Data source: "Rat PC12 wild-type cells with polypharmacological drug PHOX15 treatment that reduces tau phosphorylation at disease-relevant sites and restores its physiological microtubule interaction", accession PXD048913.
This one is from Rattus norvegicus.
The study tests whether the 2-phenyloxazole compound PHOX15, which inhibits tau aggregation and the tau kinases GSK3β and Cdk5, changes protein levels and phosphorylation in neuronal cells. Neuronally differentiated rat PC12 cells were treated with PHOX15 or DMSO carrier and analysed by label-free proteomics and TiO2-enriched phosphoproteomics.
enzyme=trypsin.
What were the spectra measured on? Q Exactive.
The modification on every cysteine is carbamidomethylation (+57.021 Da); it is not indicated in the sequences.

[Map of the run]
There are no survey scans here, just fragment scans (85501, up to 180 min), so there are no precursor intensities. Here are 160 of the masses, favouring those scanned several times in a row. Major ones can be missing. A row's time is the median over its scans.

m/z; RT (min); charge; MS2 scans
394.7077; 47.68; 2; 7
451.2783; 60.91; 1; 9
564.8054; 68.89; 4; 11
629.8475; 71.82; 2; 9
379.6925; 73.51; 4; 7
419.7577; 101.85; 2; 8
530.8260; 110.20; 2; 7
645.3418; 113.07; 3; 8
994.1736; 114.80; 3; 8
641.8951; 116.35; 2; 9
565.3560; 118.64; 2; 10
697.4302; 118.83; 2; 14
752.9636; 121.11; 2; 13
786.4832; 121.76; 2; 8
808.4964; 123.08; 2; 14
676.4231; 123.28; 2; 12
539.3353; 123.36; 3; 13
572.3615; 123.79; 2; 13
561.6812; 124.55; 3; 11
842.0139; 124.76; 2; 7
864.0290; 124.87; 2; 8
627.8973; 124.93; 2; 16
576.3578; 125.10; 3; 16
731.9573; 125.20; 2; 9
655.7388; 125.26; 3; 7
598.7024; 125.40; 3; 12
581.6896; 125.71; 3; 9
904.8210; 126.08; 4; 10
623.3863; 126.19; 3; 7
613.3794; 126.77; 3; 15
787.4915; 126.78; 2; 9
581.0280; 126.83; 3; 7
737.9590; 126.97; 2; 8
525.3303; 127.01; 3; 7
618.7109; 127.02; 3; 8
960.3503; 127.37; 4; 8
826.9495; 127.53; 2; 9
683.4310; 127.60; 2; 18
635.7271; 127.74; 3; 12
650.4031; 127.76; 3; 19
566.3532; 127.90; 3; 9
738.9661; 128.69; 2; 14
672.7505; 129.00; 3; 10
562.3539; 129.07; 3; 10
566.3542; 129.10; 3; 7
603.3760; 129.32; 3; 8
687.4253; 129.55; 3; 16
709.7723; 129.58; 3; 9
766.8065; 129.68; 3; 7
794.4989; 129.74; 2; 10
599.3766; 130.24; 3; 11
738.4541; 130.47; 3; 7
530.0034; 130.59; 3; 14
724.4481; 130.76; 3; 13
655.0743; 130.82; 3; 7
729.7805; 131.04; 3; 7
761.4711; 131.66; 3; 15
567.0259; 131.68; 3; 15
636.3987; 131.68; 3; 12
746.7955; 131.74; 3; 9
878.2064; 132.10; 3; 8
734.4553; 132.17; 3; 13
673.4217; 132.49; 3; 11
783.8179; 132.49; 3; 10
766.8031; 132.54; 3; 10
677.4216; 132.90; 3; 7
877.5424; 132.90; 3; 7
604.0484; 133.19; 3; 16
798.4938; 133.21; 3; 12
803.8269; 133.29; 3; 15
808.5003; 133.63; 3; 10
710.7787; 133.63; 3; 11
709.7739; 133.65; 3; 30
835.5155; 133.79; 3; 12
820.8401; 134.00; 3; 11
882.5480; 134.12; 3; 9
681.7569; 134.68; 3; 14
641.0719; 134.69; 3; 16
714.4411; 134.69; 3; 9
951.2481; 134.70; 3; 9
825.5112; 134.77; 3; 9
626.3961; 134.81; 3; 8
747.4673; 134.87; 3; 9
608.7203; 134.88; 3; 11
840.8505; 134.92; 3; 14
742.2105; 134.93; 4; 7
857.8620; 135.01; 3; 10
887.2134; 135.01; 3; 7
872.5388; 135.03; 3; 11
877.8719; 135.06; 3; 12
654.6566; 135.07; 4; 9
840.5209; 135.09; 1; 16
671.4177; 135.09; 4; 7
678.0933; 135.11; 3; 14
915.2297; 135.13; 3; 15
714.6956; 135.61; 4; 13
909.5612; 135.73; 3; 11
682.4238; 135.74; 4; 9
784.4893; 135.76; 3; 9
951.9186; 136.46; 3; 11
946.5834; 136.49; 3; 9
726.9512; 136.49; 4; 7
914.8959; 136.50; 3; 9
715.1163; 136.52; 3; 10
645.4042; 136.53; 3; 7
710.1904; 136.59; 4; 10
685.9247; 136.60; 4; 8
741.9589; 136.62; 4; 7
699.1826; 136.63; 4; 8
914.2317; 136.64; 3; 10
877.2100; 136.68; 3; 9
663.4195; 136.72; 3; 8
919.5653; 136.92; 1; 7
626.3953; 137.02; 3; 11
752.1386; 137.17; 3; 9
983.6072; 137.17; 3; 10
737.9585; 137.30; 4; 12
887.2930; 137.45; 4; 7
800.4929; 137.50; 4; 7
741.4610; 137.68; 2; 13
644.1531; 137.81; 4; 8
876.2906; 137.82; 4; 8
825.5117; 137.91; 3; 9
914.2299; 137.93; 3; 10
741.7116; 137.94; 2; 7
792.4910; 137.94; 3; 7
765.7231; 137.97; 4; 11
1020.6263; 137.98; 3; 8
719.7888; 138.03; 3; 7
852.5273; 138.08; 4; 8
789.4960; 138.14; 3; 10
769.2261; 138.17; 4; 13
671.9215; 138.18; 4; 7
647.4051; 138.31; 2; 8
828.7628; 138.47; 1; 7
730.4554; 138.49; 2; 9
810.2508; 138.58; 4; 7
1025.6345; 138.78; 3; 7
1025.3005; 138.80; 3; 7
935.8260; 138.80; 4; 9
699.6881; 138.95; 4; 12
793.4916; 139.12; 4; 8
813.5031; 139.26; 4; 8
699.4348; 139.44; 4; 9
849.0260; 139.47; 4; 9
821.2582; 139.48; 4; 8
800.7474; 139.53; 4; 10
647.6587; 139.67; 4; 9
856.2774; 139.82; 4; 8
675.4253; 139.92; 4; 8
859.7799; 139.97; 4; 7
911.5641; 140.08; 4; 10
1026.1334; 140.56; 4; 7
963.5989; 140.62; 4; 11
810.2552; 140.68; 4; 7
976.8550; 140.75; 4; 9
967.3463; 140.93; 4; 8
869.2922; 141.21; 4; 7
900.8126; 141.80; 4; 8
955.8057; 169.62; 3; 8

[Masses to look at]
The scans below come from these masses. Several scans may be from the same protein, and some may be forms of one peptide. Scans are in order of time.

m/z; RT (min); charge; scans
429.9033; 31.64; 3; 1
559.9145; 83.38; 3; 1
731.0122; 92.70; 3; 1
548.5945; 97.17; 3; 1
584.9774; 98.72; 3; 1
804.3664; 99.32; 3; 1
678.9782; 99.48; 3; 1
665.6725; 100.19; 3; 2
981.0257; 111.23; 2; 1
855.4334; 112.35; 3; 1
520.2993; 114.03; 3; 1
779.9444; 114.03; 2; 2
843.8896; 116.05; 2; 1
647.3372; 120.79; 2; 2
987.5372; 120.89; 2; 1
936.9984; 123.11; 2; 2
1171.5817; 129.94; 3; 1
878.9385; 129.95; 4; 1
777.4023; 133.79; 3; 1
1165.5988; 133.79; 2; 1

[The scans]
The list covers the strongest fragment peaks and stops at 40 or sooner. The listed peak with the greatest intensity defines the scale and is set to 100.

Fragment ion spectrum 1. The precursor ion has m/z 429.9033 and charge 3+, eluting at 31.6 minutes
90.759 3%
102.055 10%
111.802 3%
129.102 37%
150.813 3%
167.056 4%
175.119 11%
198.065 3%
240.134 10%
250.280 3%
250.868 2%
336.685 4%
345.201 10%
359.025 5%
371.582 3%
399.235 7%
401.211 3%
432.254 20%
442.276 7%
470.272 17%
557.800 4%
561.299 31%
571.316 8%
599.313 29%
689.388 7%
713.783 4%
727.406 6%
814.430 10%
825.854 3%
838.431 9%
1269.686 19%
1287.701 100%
Interpreted peaks:
561.299	y4
599.313	b5
432.254	y3
175.119	y1
345.201	y5++
102.055	imm(E)
838.431	b7-H2O
689.388	y5
727.406	b6
336.685	y5-NH3++
First choice: IPNHHKEEKR (confidence 0.90)
From: Oxygen-regulated protein 1 (Rp1, D4ABP8)

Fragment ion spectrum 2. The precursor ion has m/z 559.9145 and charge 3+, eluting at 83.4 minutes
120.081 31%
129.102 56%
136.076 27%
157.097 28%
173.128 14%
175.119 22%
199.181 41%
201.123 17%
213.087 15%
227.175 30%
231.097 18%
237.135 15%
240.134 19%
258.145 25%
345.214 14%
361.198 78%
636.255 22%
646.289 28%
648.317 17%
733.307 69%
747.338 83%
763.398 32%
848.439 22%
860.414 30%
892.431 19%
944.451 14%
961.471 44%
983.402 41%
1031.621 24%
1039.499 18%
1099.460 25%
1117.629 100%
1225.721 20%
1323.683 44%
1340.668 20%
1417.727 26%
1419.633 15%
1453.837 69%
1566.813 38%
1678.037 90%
Interpreted peaks:
361.198	y2
733.307	y5
983.402	y7
136.076	imm(Y)
636.255	y4
175.119	y1
231.097	a2
1419.633	y11
First choice: EESIVHSYPCDWR (confidence 0.99)
From: Isoleucine--tRNA ligase, mitochondrial (Iars2, A0A0G2K261)
Likely also present: LPETSLFETEETRK, charge 3, m/z 560.62; its peaks: y6 763.398, y7 892.431, y8 1039.499, y11 1340.668

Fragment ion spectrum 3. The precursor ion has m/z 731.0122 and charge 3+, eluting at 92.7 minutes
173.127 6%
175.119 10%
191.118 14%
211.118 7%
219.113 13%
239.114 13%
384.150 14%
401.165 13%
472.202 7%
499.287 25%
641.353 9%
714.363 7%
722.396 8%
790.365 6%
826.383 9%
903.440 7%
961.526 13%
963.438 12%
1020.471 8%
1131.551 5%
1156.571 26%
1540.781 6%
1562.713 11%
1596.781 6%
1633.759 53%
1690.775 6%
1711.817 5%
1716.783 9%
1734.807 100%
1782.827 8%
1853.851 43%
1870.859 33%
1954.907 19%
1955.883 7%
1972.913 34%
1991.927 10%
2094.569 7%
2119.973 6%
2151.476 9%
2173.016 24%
Interpreted peaks:
1734.807	y14
1633.759	y13
1853.851	y15-H2O
1972.913	y16
1156.571	y9
1954.907	y16-H2O
191.118	a2
239.114	int(TH)
219.113	b2
1562.713	y12
175.119	y1
1716.783	y14-H2O
826.383	y6-NH3
641.353	y4
1955.883	y16-NH3
211.118	int(TH-CO)
2119.973	y17
First choice: AFTHTAQYDEAISDYFRR (confidence 0.90)
From: Bifunctional purine biosynthesis protein ATIC (Atic, O35567)

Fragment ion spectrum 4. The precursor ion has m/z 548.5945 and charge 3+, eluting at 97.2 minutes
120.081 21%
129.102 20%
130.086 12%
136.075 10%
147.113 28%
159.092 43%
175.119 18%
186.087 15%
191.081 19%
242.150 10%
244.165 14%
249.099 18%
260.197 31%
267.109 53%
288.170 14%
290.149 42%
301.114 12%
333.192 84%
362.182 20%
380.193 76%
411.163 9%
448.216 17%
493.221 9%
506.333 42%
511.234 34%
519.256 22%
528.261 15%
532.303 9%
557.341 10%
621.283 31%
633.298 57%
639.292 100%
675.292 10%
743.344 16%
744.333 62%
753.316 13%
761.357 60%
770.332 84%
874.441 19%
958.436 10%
Interpreted peaks:
639.292	b5
770.332	b6
333.192	y2
380.193	b3
744.333	y6-NH3
761.357	y6
633.298	y5
267.109	b2
159.092	imm(W)
511.234	b4
621.283	b5-H2O
147.113	y1
519.256	y4
129.102	y1-H2O
362.182	b3-H2O
874.441	y7
249.099	b2-H2O
448.216	y3
743.344	y6-H2O
186.087	int(NA)
301.114	int(NAD)
130.086	y1-NH3
242.150	int(LQ)
493.221	b4-H2O
First choice: EHIMQMLQNADWK (confidence 0.99)
From: Importin 5 (Ipo5, A0ABK0LAL4)

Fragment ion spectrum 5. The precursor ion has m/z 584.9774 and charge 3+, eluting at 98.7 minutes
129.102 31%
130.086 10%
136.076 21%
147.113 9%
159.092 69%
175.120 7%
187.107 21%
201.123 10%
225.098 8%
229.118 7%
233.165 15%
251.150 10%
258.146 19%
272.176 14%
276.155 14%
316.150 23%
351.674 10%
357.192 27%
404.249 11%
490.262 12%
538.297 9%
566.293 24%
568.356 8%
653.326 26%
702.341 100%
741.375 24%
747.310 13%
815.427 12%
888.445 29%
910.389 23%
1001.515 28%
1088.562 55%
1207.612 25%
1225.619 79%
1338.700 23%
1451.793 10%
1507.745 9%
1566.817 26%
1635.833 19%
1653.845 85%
Interpreted peaks:
1653.845	y14
1225.619	y10
1088.562	y9
129.102	y1-H2O
888.445	y7
1566.817	y13
1207.612	y10-H2O
741.375	y6
316.150	int(SDI)
1338.700	y11
187.107	b2
136.076	imm(Y)
258.146	y2-H2O
1635.833	y14-H2O
276.155	y2
404.249	y3
251.150	int(LH)
201.123	int(SI)
1451.793	y12
130.086	y1-NH3
147.113	y1
225.098	int(HS)
229.118	int(DI)
First choice: VSDILHSIFSSYKEK (confidence 0.99)
From: Importin 5 (Ipo5, A0ABK0LAL4)

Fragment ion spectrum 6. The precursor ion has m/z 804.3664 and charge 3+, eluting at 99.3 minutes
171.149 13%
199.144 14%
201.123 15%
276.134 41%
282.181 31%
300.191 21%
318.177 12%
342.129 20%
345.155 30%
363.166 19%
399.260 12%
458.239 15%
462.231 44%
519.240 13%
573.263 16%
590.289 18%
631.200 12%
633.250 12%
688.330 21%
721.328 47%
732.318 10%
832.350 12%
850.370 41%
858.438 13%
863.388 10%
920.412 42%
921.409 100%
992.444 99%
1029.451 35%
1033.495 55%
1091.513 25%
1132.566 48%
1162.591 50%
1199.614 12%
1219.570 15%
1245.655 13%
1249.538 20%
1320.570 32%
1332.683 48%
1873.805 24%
Interpreted peaks:
921.409	y9
992.444	y10
721.328	y7
462.231	y5
850.370	y8
1029.451	b9
1320.570	b12
282.181	b3-H2O
1091.513	y11
688.330	b6
300.191	b3
1249.538	b11
342.129	int(PED)
590.289	y6
573.263	y6-NH3
1219.570	y13
201.123	b2
199.144	int(VV)
171.149	int(VV-CO)
633.250	int(PEDYGA)
399.260	b4
318.177	y3
First choice: VTVVCEPEDYGAVAAEMQGSGNK (confidence 0.99)
From: Bifunctional purine biosynthesis protein ATIC (Atic, O35567)
Likely also present: FQSIVIGCALEDQK, charge 2, m/z 804.41; its peaks: b2 276.134, b3 363.166, y4 519.240, y7 863.388, y8 920.412, y9 1033.495, y10 1132.566, y11 1245.655, y12 1332.683

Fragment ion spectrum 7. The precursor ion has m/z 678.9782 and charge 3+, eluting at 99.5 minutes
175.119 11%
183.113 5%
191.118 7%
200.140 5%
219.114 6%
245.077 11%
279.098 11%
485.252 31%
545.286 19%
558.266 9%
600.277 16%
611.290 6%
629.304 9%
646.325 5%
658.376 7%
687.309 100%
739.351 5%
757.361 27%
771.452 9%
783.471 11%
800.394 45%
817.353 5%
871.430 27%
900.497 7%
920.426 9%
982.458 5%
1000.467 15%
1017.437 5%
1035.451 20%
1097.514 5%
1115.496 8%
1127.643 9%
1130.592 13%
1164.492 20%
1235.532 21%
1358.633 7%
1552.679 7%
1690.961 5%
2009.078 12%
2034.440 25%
Relative to scan 3, the neutral mass is about 156.10 Da lighter. Recurring here: that scan's b2 and y1. Moved by the same mass: scan 3's y4 to 485.252 (y3 here), y9 to 1000.467 (y8 here).
Interpreted peaks:
687.309	y5
800.394	y6
485.252	y3
871.430	y7
757.361	b7
1235.532	b11
1164.492	b10
1035.451	b9
600.277	y4
1000.467	y8
175.119	y1
279.098	int(YD)
245.077	int(DE)
629.304	b6
920.426	b8
558.266	b5
1115.496	y9
191.118	a2
611.290	b6-H2O
219.114	b2
739.351	b7-H2O
1017.437	b9-H2O
First choice: AFTHTAQYDEAISDYFR (confidence 0.99)
From: Bifunctional purine biosynthesis protein ATIC (Atic, O35567)

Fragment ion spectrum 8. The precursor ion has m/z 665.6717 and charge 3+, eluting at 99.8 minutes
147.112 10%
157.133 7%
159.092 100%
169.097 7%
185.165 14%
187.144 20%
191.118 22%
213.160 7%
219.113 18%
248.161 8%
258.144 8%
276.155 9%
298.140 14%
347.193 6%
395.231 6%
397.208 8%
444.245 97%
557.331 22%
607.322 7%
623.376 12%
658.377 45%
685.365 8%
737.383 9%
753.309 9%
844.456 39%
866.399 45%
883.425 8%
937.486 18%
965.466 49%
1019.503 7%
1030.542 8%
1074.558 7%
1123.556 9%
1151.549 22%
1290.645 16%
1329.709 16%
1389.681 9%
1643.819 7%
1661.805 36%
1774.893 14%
Interpreted peaks:
159.092	imm(W)
444.245	y4
965.466	b9
658.377	y6
866.399	b8
844.456	y7
1151.549	b10
557.331	y5
185.165	a2
298.140	int(PAE)
147.112	y1
276.155	y2
1123.556	a10
258.144	y2-H2O
1030.542	y8
213.160	b2
169.097	int(PA)
607.322	b5
347.193	y3
First choice: LVEQHGSDVWWTLPAEK (confidence 0.99)
From: Isoleucine--tRNA ligase, mitochondrial (Iars2, A0A0G2K261)
Likely also present: FAIGSQVSEHSIVQDFTK, charge 3, m/z 665.01; its peaks: b2 219.113, y2 248.161, y3 395.231, y6 737.383, y9 1074.558, y15 1661.805, y16 1774.893

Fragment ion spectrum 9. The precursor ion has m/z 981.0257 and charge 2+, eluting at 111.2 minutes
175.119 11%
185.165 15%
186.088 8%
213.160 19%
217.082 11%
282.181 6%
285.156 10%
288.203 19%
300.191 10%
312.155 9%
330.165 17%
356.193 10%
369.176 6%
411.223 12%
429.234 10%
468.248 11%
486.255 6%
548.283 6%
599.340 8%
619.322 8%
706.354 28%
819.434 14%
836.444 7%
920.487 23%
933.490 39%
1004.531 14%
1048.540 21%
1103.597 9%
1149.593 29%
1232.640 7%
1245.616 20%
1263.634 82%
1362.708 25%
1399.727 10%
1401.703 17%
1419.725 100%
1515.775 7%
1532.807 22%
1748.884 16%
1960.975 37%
Interpreted peaks:
1419.725	y13
1263.634	y11
1149.593	y10
706.354	y6
1362.708	y12
920.487	y8
1532.807	y14
1048.540	y9
1245.616	y11-H2O
213.160	b2
288.203	y2
330.165	int(LSE)
1401.703	y13-H2O
1748.884	y16
185.165	a2
819.434	y7
411.223	b4-H2O
175.119	y1
217.082	int(SE)
429.234	b4
300.191	b3
312.155	int(LSE-H2O)
619.322	y5
599.340	b6
1515.775	y14-NH3
282.181	b3-H2O
548.283	y4
First choice: VLSELGVNTQTLSAMEIR (confidence 0.99)
From: Isoleucine--tRNA ligase, mitochondrial (Iars2, A0A0G2K261)

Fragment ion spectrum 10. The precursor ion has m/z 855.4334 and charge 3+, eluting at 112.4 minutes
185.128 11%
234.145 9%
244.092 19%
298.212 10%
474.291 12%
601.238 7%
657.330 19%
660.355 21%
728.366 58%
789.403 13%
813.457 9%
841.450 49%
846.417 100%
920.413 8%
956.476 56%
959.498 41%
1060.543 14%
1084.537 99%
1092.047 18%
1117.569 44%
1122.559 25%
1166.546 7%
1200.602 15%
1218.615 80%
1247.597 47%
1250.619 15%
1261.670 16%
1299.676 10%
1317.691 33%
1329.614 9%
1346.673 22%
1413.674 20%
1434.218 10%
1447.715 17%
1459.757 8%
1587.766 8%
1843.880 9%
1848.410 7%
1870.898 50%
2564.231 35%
Interpreted peaks:
846.417	y8
1084.537	b10
1218.615	y12
728.366	b7
956.476	b9
841.450	b8
1247.597	b11
1117.569	y11
959.498	y9
1317.691	y13
1346.673	b12
660.355	y6
657.330	b6
244.092	int(DQ)
1447.715	b13
1200.602	y12-H2O
1060.543	y10
789.403	y7
474.291	y4
185.128	int(AI)
1299.676	y13-H2O
813.457	a8
1587.766	b15-H2O
First choice: RAEVSNAIDQYVTGTIGEGEDLVK (confidence 0.99)
From: Bifunctional purine biosynthesis protein ATIC (Atic, O35567)

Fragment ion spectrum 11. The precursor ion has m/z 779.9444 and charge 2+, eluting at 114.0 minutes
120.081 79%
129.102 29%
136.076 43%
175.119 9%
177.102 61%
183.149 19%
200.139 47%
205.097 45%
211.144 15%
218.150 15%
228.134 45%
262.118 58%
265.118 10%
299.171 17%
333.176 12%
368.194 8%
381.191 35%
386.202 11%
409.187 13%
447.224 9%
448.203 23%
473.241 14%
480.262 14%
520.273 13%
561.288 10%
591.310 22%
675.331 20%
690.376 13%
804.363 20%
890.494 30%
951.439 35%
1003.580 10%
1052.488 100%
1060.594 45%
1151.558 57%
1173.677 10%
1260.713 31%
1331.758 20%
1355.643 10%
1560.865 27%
Interpreted peaks:
200.139	a2
1060.594	y12
228.134	b2
1260.713	y14
890.494	y10
129.102	y1-H2O
591.310	y7
1331.758	y15
299.171	b3
218.150	y2
520.273	y6
690.376	y8
386.202	b4
1173.677	y13
1003.580	y11
368.194	b4-H2O
First choice: NLASLGLSLVASGGTAK (confidence 0.99)
From: Bifunctional purine biosynthesis protein ATIC (Atic, O35567)

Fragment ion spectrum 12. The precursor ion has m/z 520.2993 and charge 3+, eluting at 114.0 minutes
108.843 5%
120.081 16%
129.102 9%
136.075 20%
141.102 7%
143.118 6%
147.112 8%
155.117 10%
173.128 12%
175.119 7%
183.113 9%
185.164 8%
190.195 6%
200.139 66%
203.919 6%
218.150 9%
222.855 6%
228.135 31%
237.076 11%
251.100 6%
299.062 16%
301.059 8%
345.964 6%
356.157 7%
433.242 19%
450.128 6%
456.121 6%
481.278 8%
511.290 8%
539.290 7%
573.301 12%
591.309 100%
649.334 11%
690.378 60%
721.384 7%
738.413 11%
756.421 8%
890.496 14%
Same neutral mass as scan 11, at another charge and at about the same time. Recurring here: scan 11's b2, y2, y7, y8 and y10.
Interpreted peaks:
591.309	y7
200.139	a2
690.378	y8
228.135	b2
433.242	y5
890.496	y10
573.301	y7-H2O
738.413	b8-H2O
129.102	y1-H2O
218.150	y2
481.278	b5-H2O
147.112	y1
756.421	b8
539.290	b6-NH3
First choice: NLASLGLSLVASGGTAK (confidence 0.99)
From: Bifunctional purine biosynthesis protein ATIC (Atic, O35567)

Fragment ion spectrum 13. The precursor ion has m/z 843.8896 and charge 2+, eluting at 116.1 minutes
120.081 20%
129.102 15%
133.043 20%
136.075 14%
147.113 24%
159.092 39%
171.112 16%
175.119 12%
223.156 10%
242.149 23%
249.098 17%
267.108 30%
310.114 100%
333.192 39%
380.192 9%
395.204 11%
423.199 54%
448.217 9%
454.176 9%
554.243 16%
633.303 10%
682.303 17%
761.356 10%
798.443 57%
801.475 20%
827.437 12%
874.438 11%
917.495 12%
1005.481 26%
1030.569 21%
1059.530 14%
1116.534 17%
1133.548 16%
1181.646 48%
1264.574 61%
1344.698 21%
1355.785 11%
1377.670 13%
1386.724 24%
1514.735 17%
Compared with scan 4, the neutral mass is about 43.00 Da heavier. Shared peaks include that scan's y1, y2, y3, y5, y6 and y7. Moved by the same mass: that scan's b2 to 310.114, b3 to 423.199, b4 to 554.243, b5 to 682.303.
Interpreted peaks:
310.114	b2
1264.574	y10
423.199	b3
333.192	y2
159.092	imm(W)
1005.481	y8
147.113	y1
242.149	int(LQ)
682.303	b5
1116.534	y9-NH3
1514.735	y12
1133.548	y9
554.243	b4
129.102	y1-H2O
1377.670	y11
874.438	y7
395.204	a3
761.356	y6
633.303	y5
448.217	y3
First choice: [+43.0058]-EHIMQMLQNADWK (confidence 0.90)
From: Importin 5 (Ipo5, A0ABK0LAL4)

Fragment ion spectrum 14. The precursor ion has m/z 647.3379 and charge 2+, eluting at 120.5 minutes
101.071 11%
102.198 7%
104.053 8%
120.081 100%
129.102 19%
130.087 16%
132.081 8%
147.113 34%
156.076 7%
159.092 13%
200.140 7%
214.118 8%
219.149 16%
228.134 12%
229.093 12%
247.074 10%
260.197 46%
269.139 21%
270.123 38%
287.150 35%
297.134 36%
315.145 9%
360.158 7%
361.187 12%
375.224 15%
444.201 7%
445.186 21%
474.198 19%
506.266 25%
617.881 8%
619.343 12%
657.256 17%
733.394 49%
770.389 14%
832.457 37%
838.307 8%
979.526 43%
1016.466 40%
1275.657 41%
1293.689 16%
Interpreted peaks:
120.081	imm(F)
733.394	y6
260.197	y2
979.526	y8
1016.466	b8-H2O
832.457	y7
297.134	b2-H2O
287.150	a2
147.113	y1
506.266	y4
445.186	b3-NH3
129.102	y1-H2O
130.087	y1-NH3
375.224	y3
770.389	b6-H2O
159.092	imm(W)
361.187	int(FVN)
228.134	int(NI)
619.343	y5
101.071	a1
247.074	int(MD)
315.145	b2
104.053	imm(M)
214.118	int(VN)
200.140	int(NI-CO)
444.201	b3-H2O
360.158	int(IMD)
First choice: QWFVNIMDIK (confidence 0.99)
From: Isoleucine--tRNA ligase, mitochondrial (Iars2, A0A0G2K261)

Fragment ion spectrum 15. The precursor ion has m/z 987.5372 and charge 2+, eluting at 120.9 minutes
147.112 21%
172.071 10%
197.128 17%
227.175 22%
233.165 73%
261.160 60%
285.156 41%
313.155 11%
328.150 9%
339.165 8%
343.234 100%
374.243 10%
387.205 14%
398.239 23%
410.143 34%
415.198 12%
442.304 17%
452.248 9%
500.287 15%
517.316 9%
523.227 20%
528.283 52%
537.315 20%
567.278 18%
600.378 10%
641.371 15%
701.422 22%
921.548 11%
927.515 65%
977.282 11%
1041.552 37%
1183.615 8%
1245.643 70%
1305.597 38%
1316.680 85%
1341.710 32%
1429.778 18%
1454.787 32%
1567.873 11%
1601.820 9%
Interpreted peaks:
343.234	y3
1316.680	y13
233.165	a2
1245.643	y12
927.515	y9
261.160	b2
528.283	b5-NH3
285.156	int(LGN)
1041.552	y10
398.239	int(LLGN)
227.175	int(LL)
701.422	y7
147.112	y1
1429.778	y14
442.304	y4
197.128	int(VP)
641.371	b6-NH3
600.378	y6
374.243	b3
172.071	int(GN)
328.150	int(PET)
First choice: FLLGNLAGFNPETASVPVK (confidence 0.99)
From: Isoleucine--tRNA ligase, mitochondrial (Iars2, A0A0G2K261)

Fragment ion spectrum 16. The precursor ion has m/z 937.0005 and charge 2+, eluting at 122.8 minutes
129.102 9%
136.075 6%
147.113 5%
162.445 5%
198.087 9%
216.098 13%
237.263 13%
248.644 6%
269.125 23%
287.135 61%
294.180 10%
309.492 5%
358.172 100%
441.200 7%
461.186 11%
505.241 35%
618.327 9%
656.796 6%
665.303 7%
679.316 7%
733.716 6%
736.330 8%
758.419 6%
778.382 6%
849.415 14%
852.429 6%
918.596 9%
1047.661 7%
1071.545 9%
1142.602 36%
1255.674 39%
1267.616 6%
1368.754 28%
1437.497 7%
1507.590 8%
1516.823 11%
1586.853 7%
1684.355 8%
Interpreted peaks:
358.172	b4
287.135	b3
1255.674	y11
1142.602	y10
505.241	b5
1368.754	y12
269.125	b3-H2O
216.098	b2
294.180	y2
198.087	b2-H2O
1071.545	y9
618.327	b6
129.102	y1-H2O
1586.853	y14
758.419	y13++
147.113	y1
First choice: [+43.0058]-ATAAFILANEHNVALFK (confidence 0.90)
From: Importin 5 (Ipo5, A0ABK0LAL4)

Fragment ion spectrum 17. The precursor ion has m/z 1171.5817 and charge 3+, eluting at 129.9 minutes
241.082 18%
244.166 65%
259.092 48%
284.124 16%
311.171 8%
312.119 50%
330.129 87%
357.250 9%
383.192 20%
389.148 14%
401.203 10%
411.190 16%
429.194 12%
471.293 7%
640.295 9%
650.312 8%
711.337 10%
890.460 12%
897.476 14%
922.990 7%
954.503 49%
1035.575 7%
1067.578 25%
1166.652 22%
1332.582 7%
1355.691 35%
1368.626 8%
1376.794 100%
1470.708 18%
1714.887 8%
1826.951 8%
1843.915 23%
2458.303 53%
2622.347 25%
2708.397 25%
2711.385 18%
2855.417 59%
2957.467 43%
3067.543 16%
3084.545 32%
Interpreted peaks:
1376.794	y13
330.129	b3
244.166	y2
2855.417	y25
2458.303	y22
312.119	b3-H2O
954.503	y9
259.092	b2
3084.545	y27
2708.397	y24
1067.578	y10
1166.652	y11
241.082	b2-H2O
3067.543	y27-NH3
411.190	b4-H2O
897.476	y8
389.148	int(LCD)
429.194	b4
401.203	a4
640.295	b6-H2O
357.250	y3
1826.951	y17-NH3
471.293	y4
1035.575	y19++
First choice: EEAVQTFSYLCDLIESNHPIVLGPNNTNLPK (confidence 0.99)
From: Importin 5 (Ipo5, A0ABK0LAL4)

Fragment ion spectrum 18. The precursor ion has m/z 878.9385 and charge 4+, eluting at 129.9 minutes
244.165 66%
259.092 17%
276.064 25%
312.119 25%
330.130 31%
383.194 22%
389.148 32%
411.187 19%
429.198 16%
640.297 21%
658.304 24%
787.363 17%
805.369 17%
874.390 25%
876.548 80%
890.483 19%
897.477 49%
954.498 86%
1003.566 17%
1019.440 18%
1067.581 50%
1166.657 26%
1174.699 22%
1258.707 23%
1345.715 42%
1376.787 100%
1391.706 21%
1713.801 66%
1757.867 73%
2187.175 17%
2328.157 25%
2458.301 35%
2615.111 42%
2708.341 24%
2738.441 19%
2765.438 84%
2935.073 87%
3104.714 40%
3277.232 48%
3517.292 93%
The same neutral mass as scan 17, at another charge and at about the same time. Recurring here: scan 17's b4, y2, y8, y9, y10, y11, y13 and y24.
Interpreted peaks:
1376.787	y13
954.498	y9
244.165	y2
1067.581	y10
897.477	y8
389.148	int(LCD)
330.130	b3
1166.657	y11
276.064	int(CD)
312.119	b3-H2O
874.390	b8-H2O
2328.157	y21-NH3
658.304	b6
2708.341	y24
640.297	b6-H2O
411.187	b4-H2O
259.092	b2
787.363	b7-H2O
805.369	b7
429.198	b4
First choice: EEAVQTFSYLCDLIESNHPIVLGPNNTNLPK (confidence 0.90)
From: Importin 5 (Ipo5, A0ABK0LAL4)

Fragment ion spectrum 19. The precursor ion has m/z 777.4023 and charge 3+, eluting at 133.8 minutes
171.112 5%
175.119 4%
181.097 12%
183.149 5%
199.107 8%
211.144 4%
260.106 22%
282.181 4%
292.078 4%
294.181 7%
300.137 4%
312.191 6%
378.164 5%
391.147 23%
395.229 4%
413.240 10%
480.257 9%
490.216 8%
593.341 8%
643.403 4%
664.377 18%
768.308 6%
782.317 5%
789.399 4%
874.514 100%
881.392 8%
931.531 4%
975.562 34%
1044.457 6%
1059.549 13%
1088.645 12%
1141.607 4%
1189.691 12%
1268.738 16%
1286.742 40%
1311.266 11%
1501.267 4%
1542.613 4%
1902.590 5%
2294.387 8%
Interpreted peaks:
874.514	y8
1286.742	y12
975.562	y9
391.147	b3
260.106	b2
664.377	y6
1268.738	y12-H2O
1088.645	y10
181.097	int(PT-H2O)
1189.691	y11
413.240	int(PTLT)
480.257	y4
199.107	int(PT)
881.392	b7
490.216	b4
593.341	y5
294.181	int(PTL-H2O)
768.308	b6
1044.457	b8
312.191	int(PTL)
183.149	int(PL-CO)
171.112	int(PT-CO)
378.164	int(VYD)
282.181	int(PLA)
211.144	int(PL)
175.119	y1
292.078	int(CM)
First choice: VCMVYDLYPTLTPLAIAYAR (confidence 0.99)
From: Bifunctional purine biosynthesis protein ATIC (Atic, O35567)

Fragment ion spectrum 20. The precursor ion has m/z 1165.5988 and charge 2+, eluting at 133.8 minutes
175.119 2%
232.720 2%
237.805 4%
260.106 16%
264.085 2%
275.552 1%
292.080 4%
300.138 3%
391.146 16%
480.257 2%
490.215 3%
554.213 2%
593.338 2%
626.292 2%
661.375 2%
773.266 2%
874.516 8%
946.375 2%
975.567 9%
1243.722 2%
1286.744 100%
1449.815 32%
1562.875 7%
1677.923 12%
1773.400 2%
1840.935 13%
Same neutral mass as scan 19, at another charge and at about the same time. Recurring here: scan 19's b3, b4, y1, y4, y5, y8, y9 and y12.
Interpreted peaks:
1286.744	y12
1449.815	y13
391.146	b3
260.106	b2
1677.923	y15
975.567	y9
874.516	y8
1562.875	y14
292.080	int(CM)
490.215	b4
175.119	y1
554.213	int(CMVY)
480.257	y4
264.085	int(CM-CO)
593.338	y5
First choice: VCMVYDLYPTLTPLAIAYAR (confidence 0.99)
From: Bifunctional purine biosynthesis protein ATIC (Atic, O35567)

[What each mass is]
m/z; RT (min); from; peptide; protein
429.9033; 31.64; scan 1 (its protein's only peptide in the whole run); IPNHHKEEKR; Rp1 (rests on one peptide)
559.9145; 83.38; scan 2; EESIVHSYPCDWR; Iars2
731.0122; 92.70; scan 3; AFTHTAQYDEAISDYFRR; Atic
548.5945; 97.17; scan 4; EHIMQMLQNADWK; Ipo5
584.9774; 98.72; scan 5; VSDILHSIFSSYKEK; Ipo5
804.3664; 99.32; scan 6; VTVVCEPEDYGAVAAEMQGSGNK; Atic
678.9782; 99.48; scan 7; AFTHTAQYDEAISDYFR; Atic
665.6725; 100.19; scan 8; LVEQHGSDVWWTLPAEK; Iars2
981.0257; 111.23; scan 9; VLSELGVNTQTLSAMEIR; Iars2
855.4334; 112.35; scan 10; RAEVSNAIDQYVTGTIGEGEDLVK; Atic
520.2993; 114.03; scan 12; NLASLGLSLVASGGTAK; Atic
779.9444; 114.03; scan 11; NLASLGLSLVASGGTAK; Atic
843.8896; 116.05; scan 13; [+43.0058]-EHIMQMLQNADWK; Ipo5
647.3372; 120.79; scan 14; QWFVNIMDIK; Iars2
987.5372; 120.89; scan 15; FLLGNLAGFNPETASVPVK; Iars2
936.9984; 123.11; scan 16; [+43.0058]-ATAAFILANEHNVALFK; Ipo5
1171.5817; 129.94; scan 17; EEAVQTFSYLCDLIESNHPIVLGPNNTNLPK; Ipo5
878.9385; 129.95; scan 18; EEAVQTFSYLCDLIESNHPIVLGPNNTNLPK; Ipo5
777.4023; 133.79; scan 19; VCMVYDLYPTLTPLAIAYAR; Atic
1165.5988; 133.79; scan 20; VCMVYDLYPTLTPLAIAYAR; Atic

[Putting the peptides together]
- Scans 2, 8, 9, 14 and 15: 5 peptides of Isoleucine--tRNA ligase, mitochondrial (Iars2, A0A0G2K261). These scans cover residues 164-181, 456-468, 480-489, 556-572 and 732-750 of its 986 residues.
- Scans 3, 6, 7, 10, 11, 12, 19 and 20: 6 peptides of Bifunctional purine biosynthesis protein ATIC (Atic, O35567). These scans cover residues 23-39, 142-164, 178-195, 286-305 and 484-507 of its 592 residues.
- Scans 4, 5, 13, 16, 17 and 18: 4 peptides of Importin 5 (Ipo5, A0ABK0LAL4). These scans cover residues 341-357, 506-518, 987-1001 and 1152-1182 of its 1242 residues.